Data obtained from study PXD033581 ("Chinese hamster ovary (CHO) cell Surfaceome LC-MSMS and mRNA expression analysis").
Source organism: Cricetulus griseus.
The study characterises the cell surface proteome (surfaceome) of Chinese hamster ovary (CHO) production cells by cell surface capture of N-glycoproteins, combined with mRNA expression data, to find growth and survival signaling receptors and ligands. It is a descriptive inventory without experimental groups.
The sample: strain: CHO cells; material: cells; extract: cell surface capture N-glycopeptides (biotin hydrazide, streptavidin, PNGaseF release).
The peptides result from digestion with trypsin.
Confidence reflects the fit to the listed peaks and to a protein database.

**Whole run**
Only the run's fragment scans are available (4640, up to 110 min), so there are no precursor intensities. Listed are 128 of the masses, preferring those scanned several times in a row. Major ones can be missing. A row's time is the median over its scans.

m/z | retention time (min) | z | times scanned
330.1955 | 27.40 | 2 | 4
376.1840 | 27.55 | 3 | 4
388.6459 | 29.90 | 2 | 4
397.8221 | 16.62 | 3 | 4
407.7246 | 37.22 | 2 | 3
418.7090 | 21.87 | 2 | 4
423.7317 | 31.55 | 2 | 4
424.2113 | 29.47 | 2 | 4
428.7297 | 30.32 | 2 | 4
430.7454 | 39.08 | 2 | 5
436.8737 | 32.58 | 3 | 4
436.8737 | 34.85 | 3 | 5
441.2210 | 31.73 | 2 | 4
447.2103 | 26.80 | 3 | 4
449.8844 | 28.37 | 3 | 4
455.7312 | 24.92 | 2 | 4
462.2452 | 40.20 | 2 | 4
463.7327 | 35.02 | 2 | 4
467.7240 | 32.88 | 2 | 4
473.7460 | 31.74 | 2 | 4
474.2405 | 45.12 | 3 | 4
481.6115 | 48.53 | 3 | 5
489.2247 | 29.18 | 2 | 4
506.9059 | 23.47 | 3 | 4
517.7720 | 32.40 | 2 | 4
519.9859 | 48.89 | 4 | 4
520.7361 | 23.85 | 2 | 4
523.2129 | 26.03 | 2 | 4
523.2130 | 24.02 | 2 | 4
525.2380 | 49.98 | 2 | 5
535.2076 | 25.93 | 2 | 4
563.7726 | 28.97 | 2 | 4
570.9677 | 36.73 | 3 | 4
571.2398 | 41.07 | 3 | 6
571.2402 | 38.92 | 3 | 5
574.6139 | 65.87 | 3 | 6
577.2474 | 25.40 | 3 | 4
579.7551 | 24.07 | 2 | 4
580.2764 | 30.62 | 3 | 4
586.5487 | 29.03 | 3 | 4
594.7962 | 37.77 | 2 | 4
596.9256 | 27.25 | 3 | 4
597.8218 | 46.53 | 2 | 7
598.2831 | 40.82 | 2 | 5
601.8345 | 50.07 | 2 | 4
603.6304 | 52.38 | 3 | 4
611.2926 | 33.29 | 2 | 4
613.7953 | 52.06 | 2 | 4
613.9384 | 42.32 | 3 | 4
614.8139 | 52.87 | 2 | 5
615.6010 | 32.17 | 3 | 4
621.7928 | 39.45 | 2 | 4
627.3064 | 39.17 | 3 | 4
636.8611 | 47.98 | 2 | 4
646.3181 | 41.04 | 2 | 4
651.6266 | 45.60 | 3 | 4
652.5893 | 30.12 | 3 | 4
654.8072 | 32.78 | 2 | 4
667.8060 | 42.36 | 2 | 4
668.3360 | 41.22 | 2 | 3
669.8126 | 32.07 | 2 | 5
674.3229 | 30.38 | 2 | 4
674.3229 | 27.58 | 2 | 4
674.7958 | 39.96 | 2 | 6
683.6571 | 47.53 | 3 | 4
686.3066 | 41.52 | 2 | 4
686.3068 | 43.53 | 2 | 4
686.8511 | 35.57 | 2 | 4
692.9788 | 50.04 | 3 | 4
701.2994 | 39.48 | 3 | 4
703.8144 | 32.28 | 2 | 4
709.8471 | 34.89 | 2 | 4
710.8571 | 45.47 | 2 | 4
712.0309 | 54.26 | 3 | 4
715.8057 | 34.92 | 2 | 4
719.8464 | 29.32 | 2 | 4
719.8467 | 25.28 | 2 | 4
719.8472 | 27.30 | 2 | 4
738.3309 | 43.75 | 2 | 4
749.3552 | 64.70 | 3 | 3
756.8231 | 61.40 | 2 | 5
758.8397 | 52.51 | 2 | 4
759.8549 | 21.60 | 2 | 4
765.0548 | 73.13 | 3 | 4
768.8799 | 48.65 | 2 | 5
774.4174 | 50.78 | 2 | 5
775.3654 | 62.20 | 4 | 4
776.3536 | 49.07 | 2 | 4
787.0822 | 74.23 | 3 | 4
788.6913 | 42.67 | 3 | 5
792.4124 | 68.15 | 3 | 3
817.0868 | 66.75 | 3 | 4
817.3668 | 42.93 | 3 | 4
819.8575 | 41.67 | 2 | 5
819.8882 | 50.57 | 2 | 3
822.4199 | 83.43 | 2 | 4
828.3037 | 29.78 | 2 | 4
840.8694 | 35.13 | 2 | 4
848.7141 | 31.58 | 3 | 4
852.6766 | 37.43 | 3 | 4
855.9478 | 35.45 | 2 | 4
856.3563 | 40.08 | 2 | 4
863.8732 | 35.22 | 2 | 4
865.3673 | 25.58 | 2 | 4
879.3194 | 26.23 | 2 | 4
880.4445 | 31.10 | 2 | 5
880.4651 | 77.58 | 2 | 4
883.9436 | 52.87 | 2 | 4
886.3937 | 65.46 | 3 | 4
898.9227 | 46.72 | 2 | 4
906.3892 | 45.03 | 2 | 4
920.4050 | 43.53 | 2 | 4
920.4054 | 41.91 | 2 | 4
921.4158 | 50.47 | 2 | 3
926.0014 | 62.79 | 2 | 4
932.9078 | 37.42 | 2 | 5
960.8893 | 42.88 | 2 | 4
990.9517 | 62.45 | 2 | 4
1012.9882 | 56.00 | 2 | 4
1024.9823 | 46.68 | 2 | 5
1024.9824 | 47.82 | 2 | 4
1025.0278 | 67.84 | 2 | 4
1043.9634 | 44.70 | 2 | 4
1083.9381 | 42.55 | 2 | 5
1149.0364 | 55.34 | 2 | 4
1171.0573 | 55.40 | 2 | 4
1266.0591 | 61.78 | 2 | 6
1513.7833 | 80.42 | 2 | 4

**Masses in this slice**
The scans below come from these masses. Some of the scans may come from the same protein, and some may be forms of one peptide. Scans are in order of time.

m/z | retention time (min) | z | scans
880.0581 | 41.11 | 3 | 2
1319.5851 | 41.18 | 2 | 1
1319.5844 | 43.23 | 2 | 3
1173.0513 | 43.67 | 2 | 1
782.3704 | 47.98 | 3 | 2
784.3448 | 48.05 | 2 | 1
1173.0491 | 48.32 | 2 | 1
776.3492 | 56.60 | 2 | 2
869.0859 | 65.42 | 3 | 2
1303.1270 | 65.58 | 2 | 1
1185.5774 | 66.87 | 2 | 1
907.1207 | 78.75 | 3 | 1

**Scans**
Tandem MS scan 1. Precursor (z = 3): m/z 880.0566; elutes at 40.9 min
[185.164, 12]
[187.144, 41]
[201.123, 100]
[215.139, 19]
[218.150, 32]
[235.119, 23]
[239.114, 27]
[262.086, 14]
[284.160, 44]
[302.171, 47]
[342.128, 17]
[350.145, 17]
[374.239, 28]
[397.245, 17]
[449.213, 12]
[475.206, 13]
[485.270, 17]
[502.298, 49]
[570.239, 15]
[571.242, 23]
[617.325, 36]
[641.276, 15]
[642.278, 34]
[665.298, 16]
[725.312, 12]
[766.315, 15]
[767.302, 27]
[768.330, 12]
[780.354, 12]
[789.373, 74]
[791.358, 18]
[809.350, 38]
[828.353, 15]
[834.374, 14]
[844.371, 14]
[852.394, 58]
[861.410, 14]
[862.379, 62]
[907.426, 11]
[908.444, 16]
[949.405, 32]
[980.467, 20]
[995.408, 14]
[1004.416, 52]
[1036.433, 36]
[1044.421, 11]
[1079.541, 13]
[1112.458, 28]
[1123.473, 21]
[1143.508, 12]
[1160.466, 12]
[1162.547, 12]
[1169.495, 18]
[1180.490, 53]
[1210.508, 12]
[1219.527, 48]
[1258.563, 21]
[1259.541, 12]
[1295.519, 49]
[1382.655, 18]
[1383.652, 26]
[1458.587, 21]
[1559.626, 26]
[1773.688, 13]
Peaks accounted for:
- int(TI-CO), 187.144
- b2, 201.123
- int(TI), 215.139
- y2, 218.150
- int(PH), 235.119
- b3-H2O, 284.160
- b3, 302.171
- int(PHN[+0.9840]), 350.145
- y4, 374.239
- b4-H2O, 397.245
- int(PHN[+0.9840]V), 449.213
- y5-NH3, 485.270
- y5, 502.298
- y6, 617.325
- y8, 789.373
- b9, 980.467
- y19-H2O(2+), 995.408
- y19(2+), 1004.416
- b10, 1079.541
- y21(2+), 1112.458
- y23-H2O(2+), 1210.508
- y23(2+), 1219.527
- y13, 1295.519
- y14, 1458.587
- y15, 1559.626
Hits:
#1 TVTISEPHN[+0.9840]VTYNGSSC[+58.0055]GDDQGVAK [85%]
#2 anything else [15%]

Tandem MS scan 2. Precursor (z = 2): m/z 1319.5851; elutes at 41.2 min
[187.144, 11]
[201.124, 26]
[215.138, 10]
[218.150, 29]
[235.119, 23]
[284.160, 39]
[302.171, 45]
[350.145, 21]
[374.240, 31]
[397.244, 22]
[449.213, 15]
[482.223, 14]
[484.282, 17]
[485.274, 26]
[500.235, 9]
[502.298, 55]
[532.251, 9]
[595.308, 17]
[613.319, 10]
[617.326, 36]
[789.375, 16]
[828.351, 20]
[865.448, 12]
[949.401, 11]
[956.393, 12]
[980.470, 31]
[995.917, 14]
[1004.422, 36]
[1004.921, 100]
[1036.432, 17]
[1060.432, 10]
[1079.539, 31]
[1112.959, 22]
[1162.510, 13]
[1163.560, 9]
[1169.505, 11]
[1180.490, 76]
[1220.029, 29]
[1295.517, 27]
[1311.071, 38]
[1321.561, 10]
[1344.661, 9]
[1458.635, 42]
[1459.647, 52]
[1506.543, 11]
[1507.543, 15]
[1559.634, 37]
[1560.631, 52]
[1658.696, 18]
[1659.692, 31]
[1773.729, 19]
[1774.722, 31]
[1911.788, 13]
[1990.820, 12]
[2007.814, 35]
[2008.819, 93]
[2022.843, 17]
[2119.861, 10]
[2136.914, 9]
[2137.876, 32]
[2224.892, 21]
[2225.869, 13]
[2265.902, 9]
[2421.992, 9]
Same neutral mass as scan 1, at another charge and at about the same time. Recurring here: that scan's y2, y4, y5, y6, y8, y13, y15 and y19(2+).
Peaks accounted for:
- int(TI-CO), 187.144
- b2, 201.124
- int(TI), 215.138
- y2, 218.150
- int(PH), 235.119
- b3-H2O, 284.160
- b3, 302.171
- int(PHN[+0.9840]), 350.145
- y4, 374.240
- b4-H2O, 397.244
- int(PHN[+0.9840]V), 449.213
- b5-H2O, 484.282
- y5-NH3, 485.274
- y5, 502.298
- b6-H2O, 613.319
- y6, 617.326
- y8, 789.375
- b8, 865.448
- b9, 980.470
- y19-NH3(2+), 995.917
- y19(2+), 1004.422
- b20-NH3(2+), 1060.432
- b10, 1079.539
- b11-NH3, 1163.560
- y13, 1295.517
- prec-NH3(2+), 1311.071
- y15, 1559.634
- y15 iso1, 1560.631
- y16, 1658.696
- y16 iso1, 1659.692
- y17, 1773.729
- y17 iso1, 1774.722
- y19-NH3, 1990.820
Hits:
#1 TVTISEPHN[+0.9840]VTYNGSSC[+58.0055]GDDQGVAK [90%]

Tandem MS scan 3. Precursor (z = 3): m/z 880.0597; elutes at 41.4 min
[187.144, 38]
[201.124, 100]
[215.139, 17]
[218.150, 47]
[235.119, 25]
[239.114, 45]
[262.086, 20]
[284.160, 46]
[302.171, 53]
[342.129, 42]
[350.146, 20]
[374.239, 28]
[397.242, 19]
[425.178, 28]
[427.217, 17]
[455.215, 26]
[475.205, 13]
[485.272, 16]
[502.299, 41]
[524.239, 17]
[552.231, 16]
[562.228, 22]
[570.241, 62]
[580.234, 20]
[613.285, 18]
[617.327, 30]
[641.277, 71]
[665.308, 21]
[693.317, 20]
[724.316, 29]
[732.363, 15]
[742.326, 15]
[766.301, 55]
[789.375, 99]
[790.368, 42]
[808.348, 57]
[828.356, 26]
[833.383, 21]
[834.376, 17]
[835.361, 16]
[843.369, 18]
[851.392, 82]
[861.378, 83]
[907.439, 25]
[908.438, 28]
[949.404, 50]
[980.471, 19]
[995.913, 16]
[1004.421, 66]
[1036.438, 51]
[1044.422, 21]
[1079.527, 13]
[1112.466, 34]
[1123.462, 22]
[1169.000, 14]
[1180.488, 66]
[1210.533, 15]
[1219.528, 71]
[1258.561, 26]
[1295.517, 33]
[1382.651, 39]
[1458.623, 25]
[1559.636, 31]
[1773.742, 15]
The same neutral mass as scan 2, in a different charge state and at about the same time. Shared peaks include scan 2's y4, y5, y6, y8, y13, y15, y17 and y19(2+).
Peaks accounted for:
- b2, 201.124
- y2, 218.150
- b3-H2O, 284.160
- b3, 302.171
- int(PHN[+0.9840]), 350.146
- y4, 374.239
- b4-H2O, 397.242
- int(ISEP), 427.217
- y5-NH3, 485.272
- y5, 502.299
- y6, 617.327
- y8, 789.375
- b9, 980.471
- y19-NH3(2+), 995.913
- y19(2+), 1004.421
- b10, 1079.527
- y21(2+), 1112.466
- y22(2+), 1169.000
- y23(2+), 1219.528
- y13, 1295.517
- y15, 1559.636
- y17, 1773.742
Hits:
#1 TVTISEPHN[+0.9840]VTYNGSSC[+58.0055]GDDQGVAK [85%]
#2 anything else [15%]

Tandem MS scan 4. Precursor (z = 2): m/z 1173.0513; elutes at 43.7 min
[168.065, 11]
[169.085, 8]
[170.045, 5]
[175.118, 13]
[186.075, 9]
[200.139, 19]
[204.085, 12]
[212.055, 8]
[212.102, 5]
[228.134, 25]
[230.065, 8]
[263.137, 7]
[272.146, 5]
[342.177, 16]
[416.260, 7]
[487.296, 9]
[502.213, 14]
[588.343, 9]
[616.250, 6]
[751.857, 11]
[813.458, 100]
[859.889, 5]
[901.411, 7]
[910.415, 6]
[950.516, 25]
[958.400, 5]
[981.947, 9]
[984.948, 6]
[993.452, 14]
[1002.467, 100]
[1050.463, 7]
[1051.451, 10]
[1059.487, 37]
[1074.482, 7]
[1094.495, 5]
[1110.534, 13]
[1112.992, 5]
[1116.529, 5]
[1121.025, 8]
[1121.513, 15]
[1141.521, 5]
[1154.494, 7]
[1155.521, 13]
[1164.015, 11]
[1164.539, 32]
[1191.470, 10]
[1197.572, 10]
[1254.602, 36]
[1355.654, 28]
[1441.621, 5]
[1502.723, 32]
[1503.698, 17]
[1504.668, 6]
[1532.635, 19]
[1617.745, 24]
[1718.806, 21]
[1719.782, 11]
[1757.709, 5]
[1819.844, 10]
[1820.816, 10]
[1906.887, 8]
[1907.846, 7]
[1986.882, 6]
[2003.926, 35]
Peaks accounted for:
- y1, 175.118
- a2, 200.139
- int(NP), 212.102
- b2, 228.134
- b3, 342.177
- y3, 416.260
- y4, 487.296
- y5, 588.343
- y7, 813.458
- y15(2+), 859.889
- y16-H2O(2+), 901.411
- y16(2+), 910.415
- y8, 950.516
- y18-H2O(2+), 993.452
- y18(2+), 1002.467
- y19(2+), 1059.487
- y9-NH3, 1094.495
- prec-NH3(2+), 1164.539
- y13, 1503.698
- b14, 1532.635
- y14, 1617.745
- y15, 1718.806
- y16, 1819.844
- y17, 1906.887
- y18-NH3, 1986.882
- y18, 2003.926
Hits:
#1 NINPSTTNFTGSC[+58.0055]HPQTAQLR [90%]

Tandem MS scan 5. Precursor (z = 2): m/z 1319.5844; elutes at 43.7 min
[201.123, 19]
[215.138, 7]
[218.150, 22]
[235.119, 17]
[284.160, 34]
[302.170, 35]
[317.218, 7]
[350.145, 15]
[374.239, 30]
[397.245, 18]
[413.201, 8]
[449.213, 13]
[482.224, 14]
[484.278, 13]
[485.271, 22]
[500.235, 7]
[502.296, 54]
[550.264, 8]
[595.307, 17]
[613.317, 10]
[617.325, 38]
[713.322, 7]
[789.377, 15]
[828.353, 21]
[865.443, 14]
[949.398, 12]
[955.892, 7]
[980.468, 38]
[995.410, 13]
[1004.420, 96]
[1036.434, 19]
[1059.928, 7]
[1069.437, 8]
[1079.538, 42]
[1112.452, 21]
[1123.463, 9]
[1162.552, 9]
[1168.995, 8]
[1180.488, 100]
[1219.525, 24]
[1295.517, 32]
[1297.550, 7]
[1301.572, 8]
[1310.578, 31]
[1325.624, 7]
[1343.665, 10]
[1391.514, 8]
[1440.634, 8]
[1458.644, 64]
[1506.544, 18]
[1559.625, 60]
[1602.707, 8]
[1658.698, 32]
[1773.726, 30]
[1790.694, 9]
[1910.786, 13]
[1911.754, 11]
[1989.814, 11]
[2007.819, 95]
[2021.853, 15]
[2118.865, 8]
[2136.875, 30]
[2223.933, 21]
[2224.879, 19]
Same precursor as scan 2, but 3 min later. Shared peaks include scan 2's y4, y6, y8, y13, y15, y16, y17 and y19(2+).
Peaks accounted for:
- b2, 201.123
- int(TI), 215.138
- y2, 218.150
- int(PH), 235.119
- b3-H2O, 284.160
- b3, 302.170
- y3, 317.218
- int(PHN[+0.9840]), 350.145
- y4, 374.239
- b4-H2O, 397.245
- int(PHN[+0.9840]V), 449.213
- b5-H2O, 484.278
- y5-NH3, 485.271
- int(PHN[+0.9840]VT), 550.264
- b6-H2O, 613.317
- y6, 617.325
- int(PHN[+0.9840]VTY), 713.322
- y8, 789.377
- b8, 865.443
- y18(2+), 955.892
- b9, 980.468
- y19-H2O(2+), 995.410
- y19(2+), 1004.420
- b20-H2O(2+), 1059.928
- b10, 1079.538
- y21(2+), 1112.452
- y22(2+), 1168.995
- y23(2+), 1219.525
- y13, 1295.517
- prec-H2O(2+), 1310.578
- b12-H2O, 1325.624
- b12, 1343.665
- y15, 1559.625
- y16, 1658.698
- y17, 1773.726
- y18, 1910.786
- y19-H2O, 1989.814
- y19, 2007.819
- b19, 2021.853
- b20-H2O, 2118.865
- b20, 2136.875
- y21, 2223.933
Hits:
#1 TVTISEPHN[+0.9840]VTYNGSSC[+58.0055]GDDQGVAK [90%]

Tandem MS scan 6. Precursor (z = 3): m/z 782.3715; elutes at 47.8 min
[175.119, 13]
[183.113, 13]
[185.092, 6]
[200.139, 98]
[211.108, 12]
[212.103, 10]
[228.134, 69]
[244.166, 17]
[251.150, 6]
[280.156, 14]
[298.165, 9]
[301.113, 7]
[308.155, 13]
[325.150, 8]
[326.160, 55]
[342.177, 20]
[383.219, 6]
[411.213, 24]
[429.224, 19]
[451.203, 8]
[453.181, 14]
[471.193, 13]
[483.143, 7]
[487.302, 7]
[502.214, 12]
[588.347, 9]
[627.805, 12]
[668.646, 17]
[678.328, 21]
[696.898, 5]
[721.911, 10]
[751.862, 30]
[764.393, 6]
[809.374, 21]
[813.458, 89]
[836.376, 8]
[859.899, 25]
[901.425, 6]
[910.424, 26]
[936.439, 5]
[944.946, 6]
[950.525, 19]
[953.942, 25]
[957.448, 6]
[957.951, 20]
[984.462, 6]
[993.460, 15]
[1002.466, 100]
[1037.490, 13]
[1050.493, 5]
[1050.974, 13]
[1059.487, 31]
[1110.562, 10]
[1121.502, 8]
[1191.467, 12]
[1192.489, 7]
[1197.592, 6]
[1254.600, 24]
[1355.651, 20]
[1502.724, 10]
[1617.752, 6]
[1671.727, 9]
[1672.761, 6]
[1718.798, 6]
Same neutral mass as scan 4, in a different charge state, but 4 min later. Shared peaks include that scan's y7, y8, y14, y15, y15(2+), y16(2+), y18(2+) and y19(2+).
Peaks accounted for:
- y1, 175.119
- int(PS), 185.092
- a2, 200.139
- b2-NH3, 211.108
- int(NP), 212.103
- b2, 228.134
- b3-NH3, 325.150
- b3, 342.177
- y4, 487.302
- y5, 588.347
- y18(3+), 668.646
- y14(2+), 809.374
- y7, 813.458
- y15(2+), 859.899
- y16-H2O(2+), 901.425
- y16(2+), 910.424
- y8, 950.525
- y17(2+), 953.942
- y18-H2O(2+), 993.460
- y18(2+), 1002.466
- y19-NH3(2+), 1050.974
- y19(2+), 1059.487
- y14, 1617.752
- y15, 1718.798
Hits:
#1 NINPSTTNFTGSC[+58.0055]HPQTAQLR [90%]

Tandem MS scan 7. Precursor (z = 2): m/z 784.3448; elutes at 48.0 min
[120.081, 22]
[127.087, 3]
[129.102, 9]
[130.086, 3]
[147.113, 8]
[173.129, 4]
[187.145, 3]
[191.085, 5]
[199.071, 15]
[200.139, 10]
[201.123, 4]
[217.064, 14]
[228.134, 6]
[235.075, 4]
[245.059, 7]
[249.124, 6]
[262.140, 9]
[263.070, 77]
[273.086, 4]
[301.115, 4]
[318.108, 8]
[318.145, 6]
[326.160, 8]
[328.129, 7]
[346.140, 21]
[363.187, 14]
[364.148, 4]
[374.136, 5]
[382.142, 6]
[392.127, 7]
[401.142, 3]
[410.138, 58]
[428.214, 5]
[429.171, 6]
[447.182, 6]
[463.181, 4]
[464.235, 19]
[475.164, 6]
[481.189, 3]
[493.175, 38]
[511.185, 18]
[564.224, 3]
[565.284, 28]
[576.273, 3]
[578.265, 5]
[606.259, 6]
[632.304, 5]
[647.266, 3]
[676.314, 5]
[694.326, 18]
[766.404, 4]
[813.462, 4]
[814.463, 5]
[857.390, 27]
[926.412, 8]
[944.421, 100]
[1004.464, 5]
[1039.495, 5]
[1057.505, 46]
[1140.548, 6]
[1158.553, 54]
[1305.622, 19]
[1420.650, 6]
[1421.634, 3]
Peaks accounted for:
- imm. F, 120.081
- y1-H2O, 129.102
- y1-NH3, 130.086
- y1, 147.113
- int(IS-CO), 173.129
- b2-CH4SO, 199.071
- int(IS), 201.123
- a2, 235.075
- b2-H2O, 245.059
- int(FT), 249.124
- y2, 262.140
- b2, 263.070
- b3-CH4SO, 346.140
- y3, 363.187
- int(N[Deamidated]FT), 364.148
- a3, 382.142
- b3-H2O, 392.127
- b3, 410.138
- y4, 464.235
- b4-H2O, 493.175
- b4, 511.185
- y5, 565.284
- b5-H2O, 606.259
- y6-H2O, 676.314
- y6, 694.326
- y7, 857.390
- y8-H2O, 926.412
- y8, 944.421
- y9-H2O, 1039.495
- y9, 1057.505
- y10-H2O, 1140.548
- y10, 1158.553
- y11, 1305.622
- y12, 1420.650
Hits:
#1 M[Oxidation]N[Deamidated]FTISYETTTN[Deamidated]K [99%]

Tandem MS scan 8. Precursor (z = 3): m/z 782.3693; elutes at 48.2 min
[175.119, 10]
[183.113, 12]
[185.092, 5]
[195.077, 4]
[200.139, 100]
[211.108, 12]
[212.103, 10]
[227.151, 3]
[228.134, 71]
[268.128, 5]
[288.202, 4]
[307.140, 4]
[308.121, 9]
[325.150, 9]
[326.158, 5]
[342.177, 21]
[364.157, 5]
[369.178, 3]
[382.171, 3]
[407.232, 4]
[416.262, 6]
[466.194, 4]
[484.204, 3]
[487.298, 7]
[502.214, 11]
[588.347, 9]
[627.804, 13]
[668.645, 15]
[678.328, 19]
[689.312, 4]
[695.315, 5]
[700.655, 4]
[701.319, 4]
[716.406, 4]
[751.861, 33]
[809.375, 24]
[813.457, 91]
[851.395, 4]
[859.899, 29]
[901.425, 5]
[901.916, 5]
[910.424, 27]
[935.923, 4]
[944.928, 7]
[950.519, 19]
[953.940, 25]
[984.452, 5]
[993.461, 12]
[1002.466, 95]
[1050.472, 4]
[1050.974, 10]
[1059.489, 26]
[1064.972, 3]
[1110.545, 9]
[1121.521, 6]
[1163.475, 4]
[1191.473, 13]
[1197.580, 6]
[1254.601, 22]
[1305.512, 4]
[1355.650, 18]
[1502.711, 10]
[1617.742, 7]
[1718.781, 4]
Same neutral mass as scan 4, in a different charge state, but 4 min later. Recurring here: that scan's y7, y8, y14, y15, y15(2+), y16(2+), y18(2+) and y19(2+).
Peaks accounted for:
- y1, 175.119
- int(PS), 185.092
- a2, 200.139
- b2-NH3, 211.108
- int(NP), 212.103
- b2, 228.134
- y2, 288.202
- b3-NH3, 325.150
- b3, 342.177
- y7(2+), 407.232
- y3, 416.262
- y4, 487.298
- y5, 588.347
- y18(3+), 668.645
- y6, 716.406
- y14(2+), 809.375
- y7, 813.457
- y15(2+), 859.899
- y16-H2O(2+), 901.425
- y16-NH3(2+), 901.916
- y16(2+), 910.424
- y17-H2O(2+), 944.928
- y8, 950.519
- y17(2+), 953.940
- y18-H2O(2+), 993.461
- y18(2+), 1002.466
- y19-H2O(2+), 1050.472
- y19-NH3(2+), 1050.974
- y19(2+), 1059.489
- y14, 1617.742
- y15, 1718.781
Hits:
#1 NINPSTTNFTGSC[+58.0055]HPQTAQLR [90%]

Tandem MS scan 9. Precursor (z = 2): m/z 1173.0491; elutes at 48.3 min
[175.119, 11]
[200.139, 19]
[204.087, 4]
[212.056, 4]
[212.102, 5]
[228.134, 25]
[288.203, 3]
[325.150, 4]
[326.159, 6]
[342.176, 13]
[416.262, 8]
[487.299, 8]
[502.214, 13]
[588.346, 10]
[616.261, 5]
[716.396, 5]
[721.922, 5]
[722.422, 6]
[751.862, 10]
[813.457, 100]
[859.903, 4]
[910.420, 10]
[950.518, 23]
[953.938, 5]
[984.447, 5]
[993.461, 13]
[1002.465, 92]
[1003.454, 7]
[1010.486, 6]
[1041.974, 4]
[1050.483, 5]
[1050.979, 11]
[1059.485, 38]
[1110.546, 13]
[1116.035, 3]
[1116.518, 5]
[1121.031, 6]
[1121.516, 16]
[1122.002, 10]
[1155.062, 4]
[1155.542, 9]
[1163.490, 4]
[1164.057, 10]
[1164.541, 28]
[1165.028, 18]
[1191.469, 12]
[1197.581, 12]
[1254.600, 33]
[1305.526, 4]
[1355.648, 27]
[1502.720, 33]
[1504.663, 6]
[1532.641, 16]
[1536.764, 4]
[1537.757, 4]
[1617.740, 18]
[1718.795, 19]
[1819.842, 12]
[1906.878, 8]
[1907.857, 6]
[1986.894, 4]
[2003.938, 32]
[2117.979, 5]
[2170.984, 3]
Same neutral mass as scan 8, in a different charge state and at about the same time. The peaks in common include scan 8's y8, y14, y15, y15(2+), y16(2+), y17(2+), y18(2+) and y19(2+).
Peaks accounted for:
- y1, 175.119
- a2, 200.139
- int(NP), 212.102
- b2, 228.134
- y2, 288.203
- b3-NH3, 325.150
- b3, 342.176
- y3, 416.262
- y4, 487.299
- y5, 588.346
- y7, 813.457
- y15(2+), 859.903
- y16(2+), 910.420
- y8, 950.518
- y17(2+), 953.938
- y18-H2O(2+), 993.461
- y18(2+), 1002.465
- y19-H2O(2+), 1050.483
- y19-NH3(2+), 1050.979
- y19(2+), 1059.485
- y20(2+), 1116.035
- prec-H2O(2+), 1164.057
- prec-NH3(2+), 1164.541
- b14, 1532.641
- y14, 1617.740
- y15, 1718.795
- y16, 1819.842
- y17, 1906.878
- y18-NH3, 1986.894
- y18, 2003.938
- y19, 2117.979
- b20, 2170.984
Hits:
#1 NINPSTTNFTGSC[+58.0055]HPQTAQLR [90%]

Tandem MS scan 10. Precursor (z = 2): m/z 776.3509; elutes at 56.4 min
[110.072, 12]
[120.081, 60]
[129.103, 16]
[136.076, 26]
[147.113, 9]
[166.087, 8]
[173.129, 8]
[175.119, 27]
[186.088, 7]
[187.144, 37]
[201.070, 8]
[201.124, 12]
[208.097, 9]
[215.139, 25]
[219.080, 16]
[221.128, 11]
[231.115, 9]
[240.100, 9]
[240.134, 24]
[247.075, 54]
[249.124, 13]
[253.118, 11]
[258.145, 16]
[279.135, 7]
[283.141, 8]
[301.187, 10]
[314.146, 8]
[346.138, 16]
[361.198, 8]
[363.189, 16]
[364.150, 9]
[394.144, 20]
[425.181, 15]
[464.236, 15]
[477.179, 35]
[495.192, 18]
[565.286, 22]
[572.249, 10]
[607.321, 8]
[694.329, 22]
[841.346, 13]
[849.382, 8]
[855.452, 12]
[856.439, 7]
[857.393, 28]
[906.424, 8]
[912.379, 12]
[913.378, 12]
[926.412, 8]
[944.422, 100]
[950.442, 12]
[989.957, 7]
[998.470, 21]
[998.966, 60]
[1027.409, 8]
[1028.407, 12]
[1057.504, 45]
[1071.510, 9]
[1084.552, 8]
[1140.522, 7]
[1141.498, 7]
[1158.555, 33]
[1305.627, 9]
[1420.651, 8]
Compared with scan 7, this peptide measures about 15.99 Da lighter. Recurring here: that scan's y5, y6, y7, y8, y9, y10, y11 and y12. Moved by the same mass: scan 7's b2 to 247.075, b3 to 394.144, b4 to 495.192.
Peaks accounted for:
- imm. F, 120.081
- y1-H2O, 129.103
- imm. Y, 136.076
- y1, 147.113
- int(IS-CO), 173.129
- int(TI-CO), 187.144
- int(IS), 201.124
- int(TI), 215.139
- a2, 219.080
- int(FT-CO), 221.128
- int(FT-H2O), 231.115
- b2, 247.075
- int(FT), 249.124
- int(N[Deamidated]FT-H2O), 346.138
- y3, 363.189
- int(N[Deamidated]FT), 364.150
- b3, 394.144
- y4, 464.236
- b4-H2O, 477.179
- b4, 495.192
- y5, 565.286
- y6, 694.329
- b7-NH3, 841.346
- y7, 857.393
- y8-H2O, 926.412
- y8, 944.422
- y9, 1057.504
- y10, 1158.555
- y11, 1305.627
- y12, 1420.651
Hits:
#1 MN[Deamidated]FTISYETTTN[Deamidated]K [99%]

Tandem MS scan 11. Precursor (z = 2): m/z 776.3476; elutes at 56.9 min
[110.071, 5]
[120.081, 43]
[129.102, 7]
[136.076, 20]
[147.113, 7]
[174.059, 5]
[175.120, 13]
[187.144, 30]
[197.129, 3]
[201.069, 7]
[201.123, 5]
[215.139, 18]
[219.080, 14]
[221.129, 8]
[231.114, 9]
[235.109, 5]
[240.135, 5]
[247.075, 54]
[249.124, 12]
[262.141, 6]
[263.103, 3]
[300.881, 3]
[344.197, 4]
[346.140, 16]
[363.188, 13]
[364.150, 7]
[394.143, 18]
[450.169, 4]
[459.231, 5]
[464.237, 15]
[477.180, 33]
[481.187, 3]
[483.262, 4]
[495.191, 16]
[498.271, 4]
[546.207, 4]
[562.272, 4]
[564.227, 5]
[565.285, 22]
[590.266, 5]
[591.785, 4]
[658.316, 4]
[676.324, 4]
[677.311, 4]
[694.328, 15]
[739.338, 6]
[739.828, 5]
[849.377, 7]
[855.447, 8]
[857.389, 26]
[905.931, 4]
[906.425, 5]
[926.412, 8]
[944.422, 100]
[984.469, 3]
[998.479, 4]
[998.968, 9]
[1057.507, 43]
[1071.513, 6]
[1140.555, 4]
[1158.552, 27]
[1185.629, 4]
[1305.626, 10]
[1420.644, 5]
Same precursor as scan 10. Recurring here: scan 10's y5, y6, y7, y8, y9, y10, y11 and y12.
Peaks accounted for:
- imm. F, 120.081
- y1-H2O, 129.102
- imm. Y, 136.076
- y1, 147.113
- int(TI-CO), 187.144
- int(TI-H2O), 197.129
- int(IS), 201.123
- int(TI), 215.139
- a2, 219.080
- int(FT-CO), 221.129
- int(FT-H2O), 231.114
- int(N[Deamidated]F-CO), 235.109
- b2, 247.075
- int(FT), 249.124
- y2, 262.141
- int(N[Deamidated]F), 263.103
- int(N[Deamidated]FT-H2O), 346.140
- y3, 363.188
- int(N[Deamidated]FT), 364.150
- b3, 394.143
- y4, 464.237
- b4-H2O, 477.180
- b4, 495.191
- y5, 565.285
- b5-H2O, 590.266
- y6-H2O, 676.324
- y6, 694.328
- y7, 857.389
- y8-H2O, 926.412
- y8, 944.422
- y9, 1057.507
- y10-H2O, 1140.555
- y10, 1158.552
- y11, 1305.626
- y12, 1420.644
Hits:
#1 MN[Deamidated]FTISYETTTN[Deamidated]K [99%]

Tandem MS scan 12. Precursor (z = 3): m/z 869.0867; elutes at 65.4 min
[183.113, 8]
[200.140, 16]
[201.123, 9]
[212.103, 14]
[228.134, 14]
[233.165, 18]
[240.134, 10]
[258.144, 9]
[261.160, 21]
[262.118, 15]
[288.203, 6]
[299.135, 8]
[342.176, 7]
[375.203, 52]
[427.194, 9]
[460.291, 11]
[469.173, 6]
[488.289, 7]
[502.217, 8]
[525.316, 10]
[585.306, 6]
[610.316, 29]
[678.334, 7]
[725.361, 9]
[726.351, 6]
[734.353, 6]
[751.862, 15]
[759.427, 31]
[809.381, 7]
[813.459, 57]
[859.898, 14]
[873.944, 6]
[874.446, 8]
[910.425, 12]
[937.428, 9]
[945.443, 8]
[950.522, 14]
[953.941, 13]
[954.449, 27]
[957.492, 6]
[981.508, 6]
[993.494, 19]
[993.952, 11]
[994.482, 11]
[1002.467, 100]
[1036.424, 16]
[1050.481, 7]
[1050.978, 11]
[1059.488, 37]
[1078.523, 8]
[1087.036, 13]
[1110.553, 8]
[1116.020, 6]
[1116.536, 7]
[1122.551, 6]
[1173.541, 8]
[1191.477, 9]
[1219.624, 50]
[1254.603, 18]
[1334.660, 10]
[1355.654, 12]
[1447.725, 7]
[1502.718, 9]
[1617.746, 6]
Against scan 6, the neutral mass is about 260.15 Da heavier. The peaks in common include that scan's y8, y14, y14(2+), y15(2+), y16(2+), y17(2+), y18(2+) and y19(2+). Moved by the same mass: that scan's b2 to 488.289 (b4 here).
Peaks accounted for:
- int(NI-CO), 200.140
- int(NP), 212.103
- int(NI), 228.134
- a2, 233.165
- b2, 261.160
- int(FN), 262.118
- y2, 288.203
- int(NPS), 299.135
- int(NIN), 342.176
- b3, 375.203
- a4, 460.291
- b4, 488.289
- b5-NH3, 585.306
- y14(2+), 809.381
- y7, 813.459
- y15(2+), 859.898
- y16(2+), 910.425
- y8, 950.522
- y17(2+), 953.941
- y17(2+) iso1, 954.449
- y18-NH3(2+), 993.952
- y18(2+), 1002.467
- y19-H2O(2+), 1050.481
- b19-H2O(2+), 1050.978
- y19(2+), 1059.488
- y20(2+), 1116.020
- y14, 1617.746
Hits:
#1 IFNINPSTTNFTGSC[+58.0055]HPQTAQLR [90%]

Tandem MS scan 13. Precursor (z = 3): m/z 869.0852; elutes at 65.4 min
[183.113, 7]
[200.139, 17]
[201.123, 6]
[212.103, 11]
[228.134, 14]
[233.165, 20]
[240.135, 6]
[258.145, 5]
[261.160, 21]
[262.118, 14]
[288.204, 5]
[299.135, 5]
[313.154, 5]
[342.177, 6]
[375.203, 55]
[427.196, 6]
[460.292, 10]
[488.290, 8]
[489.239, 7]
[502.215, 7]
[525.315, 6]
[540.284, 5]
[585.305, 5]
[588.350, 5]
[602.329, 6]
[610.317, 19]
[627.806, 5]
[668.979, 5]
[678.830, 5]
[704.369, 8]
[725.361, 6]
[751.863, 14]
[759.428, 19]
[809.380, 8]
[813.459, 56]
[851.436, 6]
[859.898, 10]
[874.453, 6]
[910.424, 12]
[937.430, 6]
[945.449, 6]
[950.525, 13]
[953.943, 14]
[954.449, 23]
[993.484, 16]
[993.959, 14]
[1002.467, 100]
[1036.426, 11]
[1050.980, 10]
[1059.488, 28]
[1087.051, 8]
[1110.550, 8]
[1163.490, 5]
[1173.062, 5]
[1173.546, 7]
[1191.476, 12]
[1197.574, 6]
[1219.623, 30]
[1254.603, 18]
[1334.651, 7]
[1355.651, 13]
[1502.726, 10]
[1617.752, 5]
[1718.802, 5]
Same precursor as scan 12 and at about the same time. Shared peaks include scan 12's y8, y14, y14(2+), y15(2+), y16(2+), y17(2+), y18(2+) and y19(2+).
Peaks accounted for:
- int(NI-CO), 200.139
- int(NP), 212.103
- int(NI), 228.134
- a2, 233.165
- b2, 261.160
- int(FN), 262.118
- y2, 288.204
- int(NPS), 299.135
- int(NIN), 342.177
- b3, 375.203
- a4, 460.292
- b4, 488.290
- b5-NH3, 585.305
- y5, 588.350
- b5, 602.329
- y12(2+), 678.830
- y14(2+), 809.380
- y7, 813.459
- y15(2+), 859.898
- y16(2+), 910.424
- y8, 950.525
- y17(2+), 953.943
- y17(2+) iso1, 954.449
- y18-NH3(2+), 993.959
- y18(2+), 1002.467
- b19-H2O(2+), 1050.980
- y19(2+), 1059.488
- y21(2+), 1173.062
- y14, 1617.752
- y15, 1718.802
Hits:
#1 IFNINPSTTNFTGSC[+58.0055]HPQTAQLR [90%]

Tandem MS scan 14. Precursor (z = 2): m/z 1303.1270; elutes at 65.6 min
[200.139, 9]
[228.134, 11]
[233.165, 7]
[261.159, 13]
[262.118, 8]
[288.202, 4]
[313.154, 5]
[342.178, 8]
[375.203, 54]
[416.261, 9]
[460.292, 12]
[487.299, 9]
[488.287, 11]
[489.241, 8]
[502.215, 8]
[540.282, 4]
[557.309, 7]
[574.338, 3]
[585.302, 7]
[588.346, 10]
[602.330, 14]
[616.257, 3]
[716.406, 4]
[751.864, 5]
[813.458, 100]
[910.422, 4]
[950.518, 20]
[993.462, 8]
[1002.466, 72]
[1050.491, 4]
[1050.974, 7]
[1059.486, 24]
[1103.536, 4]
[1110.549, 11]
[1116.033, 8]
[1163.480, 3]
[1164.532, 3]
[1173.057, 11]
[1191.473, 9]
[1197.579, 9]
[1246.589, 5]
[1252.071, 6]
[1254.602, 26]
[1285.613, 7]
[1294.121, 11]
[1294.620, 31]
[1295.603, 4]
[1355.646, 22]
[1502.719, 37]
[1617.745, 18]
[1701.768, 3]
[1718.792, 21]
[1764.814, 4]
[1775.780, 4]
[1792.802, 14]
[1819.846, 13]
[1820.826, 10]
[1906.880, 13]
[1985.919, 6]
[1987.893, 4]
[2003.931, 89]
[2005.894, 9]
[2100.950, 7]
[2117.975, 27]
The same neutral mass as scan 12, in a different charge state and at about the same time. Recurring here: that scan's y2, y7, y8, y14, y16(2+), y18(2+), y19(2+) and y20(2+).
Peaks accounted for:
- int(NI-CO), 200.139
- int(NI), 228.134
- a2, 233.165
- b2, 261.159
- int(FN), 262.118
- y2, 288.202
- int(NIN), 342.178
- b3, 375.203
- y3, 416.261
- a4, 460.292
- y4, 487.299
- b4, 488.287
- a5, 574.338
- b5-NH3, 585.302
- y5, 588.346
- b5, 602.330
- y6, 716.406
- y7, 813.458
- y16(2+), 910.422
- y8, 950.518
- y18-H2O(2+), 993.462
- y18(2+), 1002.466
- y19-H2O(2+), 1050.491
- b19-H2O(2+), 1050.974
- y19(2+), 1059.486
- y20(2+), 1116.033
- y21-NH3(2+), 1164.532
- y21(2+), 1173.057
- y22(2+), 1246.589
- prec-H2O(2+), 1294.121
- prec-NH3(2+), 1294.620
- y14, 1617.745
- y15-NH3, 1701.768
- y15, 1718.792
- b16-NH3, 1775.780
- b16, 1792.802
- y16, 1819.846
- y17, 1906.880
- y18-H2O, 1985.919
- y18, 2003.931
- b19-H2O, 2100.950
- y19, 2117.975
Hits:
#1 IFNINPSTTNFTGSC[+58.0055]HPQTAQLR [90%]

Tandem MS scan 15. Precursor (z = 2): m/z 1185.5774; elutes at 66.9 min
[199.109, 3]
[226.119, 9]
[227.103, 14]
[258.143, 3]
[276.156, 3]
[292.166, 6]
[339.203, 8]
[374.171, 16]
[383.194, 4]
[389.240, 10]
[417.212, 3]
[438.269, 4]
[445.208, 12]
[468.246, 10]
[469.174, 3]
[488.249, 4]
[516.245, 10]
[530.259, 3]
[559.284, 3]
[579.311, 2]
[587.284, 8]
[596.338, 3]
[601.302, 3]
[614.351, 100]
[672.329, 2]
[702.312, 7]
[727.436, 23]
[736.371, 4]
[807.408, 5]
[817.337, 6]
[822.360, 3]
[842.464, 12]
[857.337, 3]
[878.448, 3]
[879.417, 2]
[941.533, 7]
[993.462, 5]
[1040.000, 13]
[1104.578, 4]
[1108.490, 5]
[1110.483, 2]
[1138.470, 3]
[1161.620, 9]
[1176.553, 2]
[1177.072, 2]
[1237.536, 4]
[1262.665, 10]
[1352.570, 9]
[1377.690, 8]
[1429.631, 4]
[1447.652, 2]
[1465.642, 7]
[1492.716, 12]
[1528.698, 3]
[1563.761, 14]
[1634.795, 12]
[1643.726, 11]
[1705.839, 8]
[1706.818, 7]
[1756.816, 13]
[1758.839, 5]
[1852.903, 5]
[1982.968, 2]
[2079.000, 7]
Peaks accounted for:
- int(PE-CO), 199.109
- int(PQ), 226.119
- int(PE), 227.103
- y2-H2O, 258.143
- y2, 276.156
- b2, 292.166
- int(IPQ), 339.203
- int(PEF), 374.171
- y3, 389.240
- int(PEFA), 445.208
- int(PQLE), 468.246
- int(PEFAA), 516.245
- int(PEFAAA), 587.284
- y5-H2O, 596.338
- y5, 614.351
- y6, 727.436
- b6, 736.371
- b7, 807.408
- b15(2+), 822.360
- y7, 842.464
- b8, 878.448
- y8, 941.533
- b9, 993.462
- y19(2+), 1040.000
- b10, 1108.490
- y10, 1161.620
- prec-NH3(2+), 1177.072
- y11, 1262.665
- y12, 1377.690
- b13, 1429.631
- y13, 1492.716
- b14, 1528.698
- y14, 1563.761
- y15, 1634.795
- b15, 1643.726
- y16, 1705.839
- b16, 1756.816
- y17, 1852.903
- y19, 2079.000
Hits:
#1 YKPEFAAAN[Deamidated]DTGYVDIPQLEK [99%]

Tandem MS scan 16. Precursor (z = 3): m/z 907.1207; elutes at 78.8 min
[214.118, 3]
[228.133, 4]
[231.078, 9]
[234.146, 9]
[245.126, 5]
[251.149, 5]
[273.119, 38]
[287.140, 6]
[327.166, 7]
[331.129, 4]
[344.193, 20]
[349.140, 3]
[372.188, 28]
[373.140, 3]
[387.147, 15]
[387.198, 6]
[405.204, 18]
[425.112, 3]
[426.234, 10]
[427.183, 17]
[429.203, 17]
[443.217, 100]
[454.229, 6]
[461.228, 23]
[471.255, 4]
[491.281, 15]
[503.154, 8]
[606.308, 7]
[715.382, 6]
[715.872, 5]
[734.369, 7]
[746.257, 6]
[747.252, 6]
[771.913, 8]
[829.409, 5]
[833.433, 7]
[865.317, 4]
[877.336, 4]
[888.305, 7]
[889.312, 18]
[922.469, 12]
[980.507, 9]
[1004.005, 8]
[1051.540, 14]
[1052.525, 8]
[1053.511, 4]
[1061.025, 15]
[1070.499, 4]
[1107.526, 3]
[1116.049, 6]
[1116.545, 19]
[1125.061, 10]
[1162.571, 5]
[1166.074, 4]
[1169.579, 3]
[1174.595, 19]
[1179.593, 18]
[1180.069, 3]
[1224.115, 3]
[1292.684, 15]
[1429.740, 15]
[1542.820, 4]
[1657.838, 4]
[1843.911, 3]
Peaks accounted for:
- int(NV), 214.118
- int(VQ), 228.133
- y2, 234.146
- a3, 245.126
- int(IH), 251.149
- b3, 273.119
- a4, 344.193
- b4, 372.188
- b5-NH3, 454.229
- b5, 471.255
- y5, 491.281
- y6, 606.308
- y13(2+), 715.382
- y7, 734.369
- y14(2+), 771.913
- y8, 833.433
- y16(2+), 922.469
- y9, 980.507
- y17(2+), 1004.005
- y10, 1051.540
- y18-NH3(2+), 1052.525
- y18(2+), 1061.025
- y19-H2O(2+), 1116.049
- y19-NH3(2+), 1116.545
- y19(2+), 1125.061
- y11-NH3, 1162.571
- y20-NH3(2+), 1166.074
- y20(2+), 1174.595
- y11, 1179.593
- y21(2+), 1224.115
- y12, 1292.684
- y13, 1429.740
- y14, 1542.820
- y15, 1657.838
- y16, 1843.911
Hits:
#1 TGNVVQNYWDIHLQAFVQN[Deamidated]GTVSK [99%]

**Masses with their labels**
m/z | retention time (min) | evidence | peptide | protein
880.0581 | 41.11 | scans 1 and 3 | TVTISEPHN[+0.9840]VTYNGSSC[+58.0055]GDDQGVAK | LAMP2
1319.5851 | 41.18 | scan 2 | TVTISEPHN[+0.9840]VTYNGSSC[+58.0055]GDDQGVAK | LAMP2
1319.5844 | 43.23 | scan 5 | TVTISEPHN[+0.9840]VTYNGSSC[+58.0055]GDDQGVAK | LAMP2
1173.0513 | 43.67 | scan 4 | NINPSTTNFTGSC[+58.0055]HPQTAQLR | LAMP2
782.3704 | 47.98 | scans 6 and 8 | NINPSTTNFTGSC[+58.0055]HPQTAQLR | LAMP2
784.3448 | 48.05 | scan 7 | M[Oxidation]N[Deamidated]FTISYETTTN[Deamidated]K | LAMP2
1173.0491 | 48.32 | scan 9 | NINPSTTNFTGSC[+58.0055]HPQTAQLR | LAMP2
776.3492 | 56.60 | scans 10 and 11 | MN[Deamidated]FTISYETTTN[Deamidated]K | LAMP2
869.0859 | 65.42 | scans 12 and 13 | IFNINPSTTNFTGSC[+58.0055]HPQTAQLR | LAMP2
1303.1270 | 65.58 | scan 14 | IFNINPSTTNFTGSC[+58.0055]HPQTAQLR | LAMP2
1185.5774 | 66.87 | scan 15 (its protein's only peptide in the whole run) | YKPEFAAAN[Deamidated]DTGYVDIPQLEK | Cathepsin L (G3INC5) (rests on one peptide)
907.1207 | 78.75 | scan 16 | TGNVVQNYWDIHLQAFVQN[Deamidated]GTVSK | LAMP2

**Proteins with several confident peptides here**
- Scans 1, 2, 3, 4, 5, 6, 7, 8, 9, 10, 11, 12, 13, 14 and 16: 5 peptides of Lysosome-associated membrane glycoprotein 2 (LAMP2, P49130). These scans cover residues 47-59, 63-87, 161-184 and 251-273 of its 410 residues.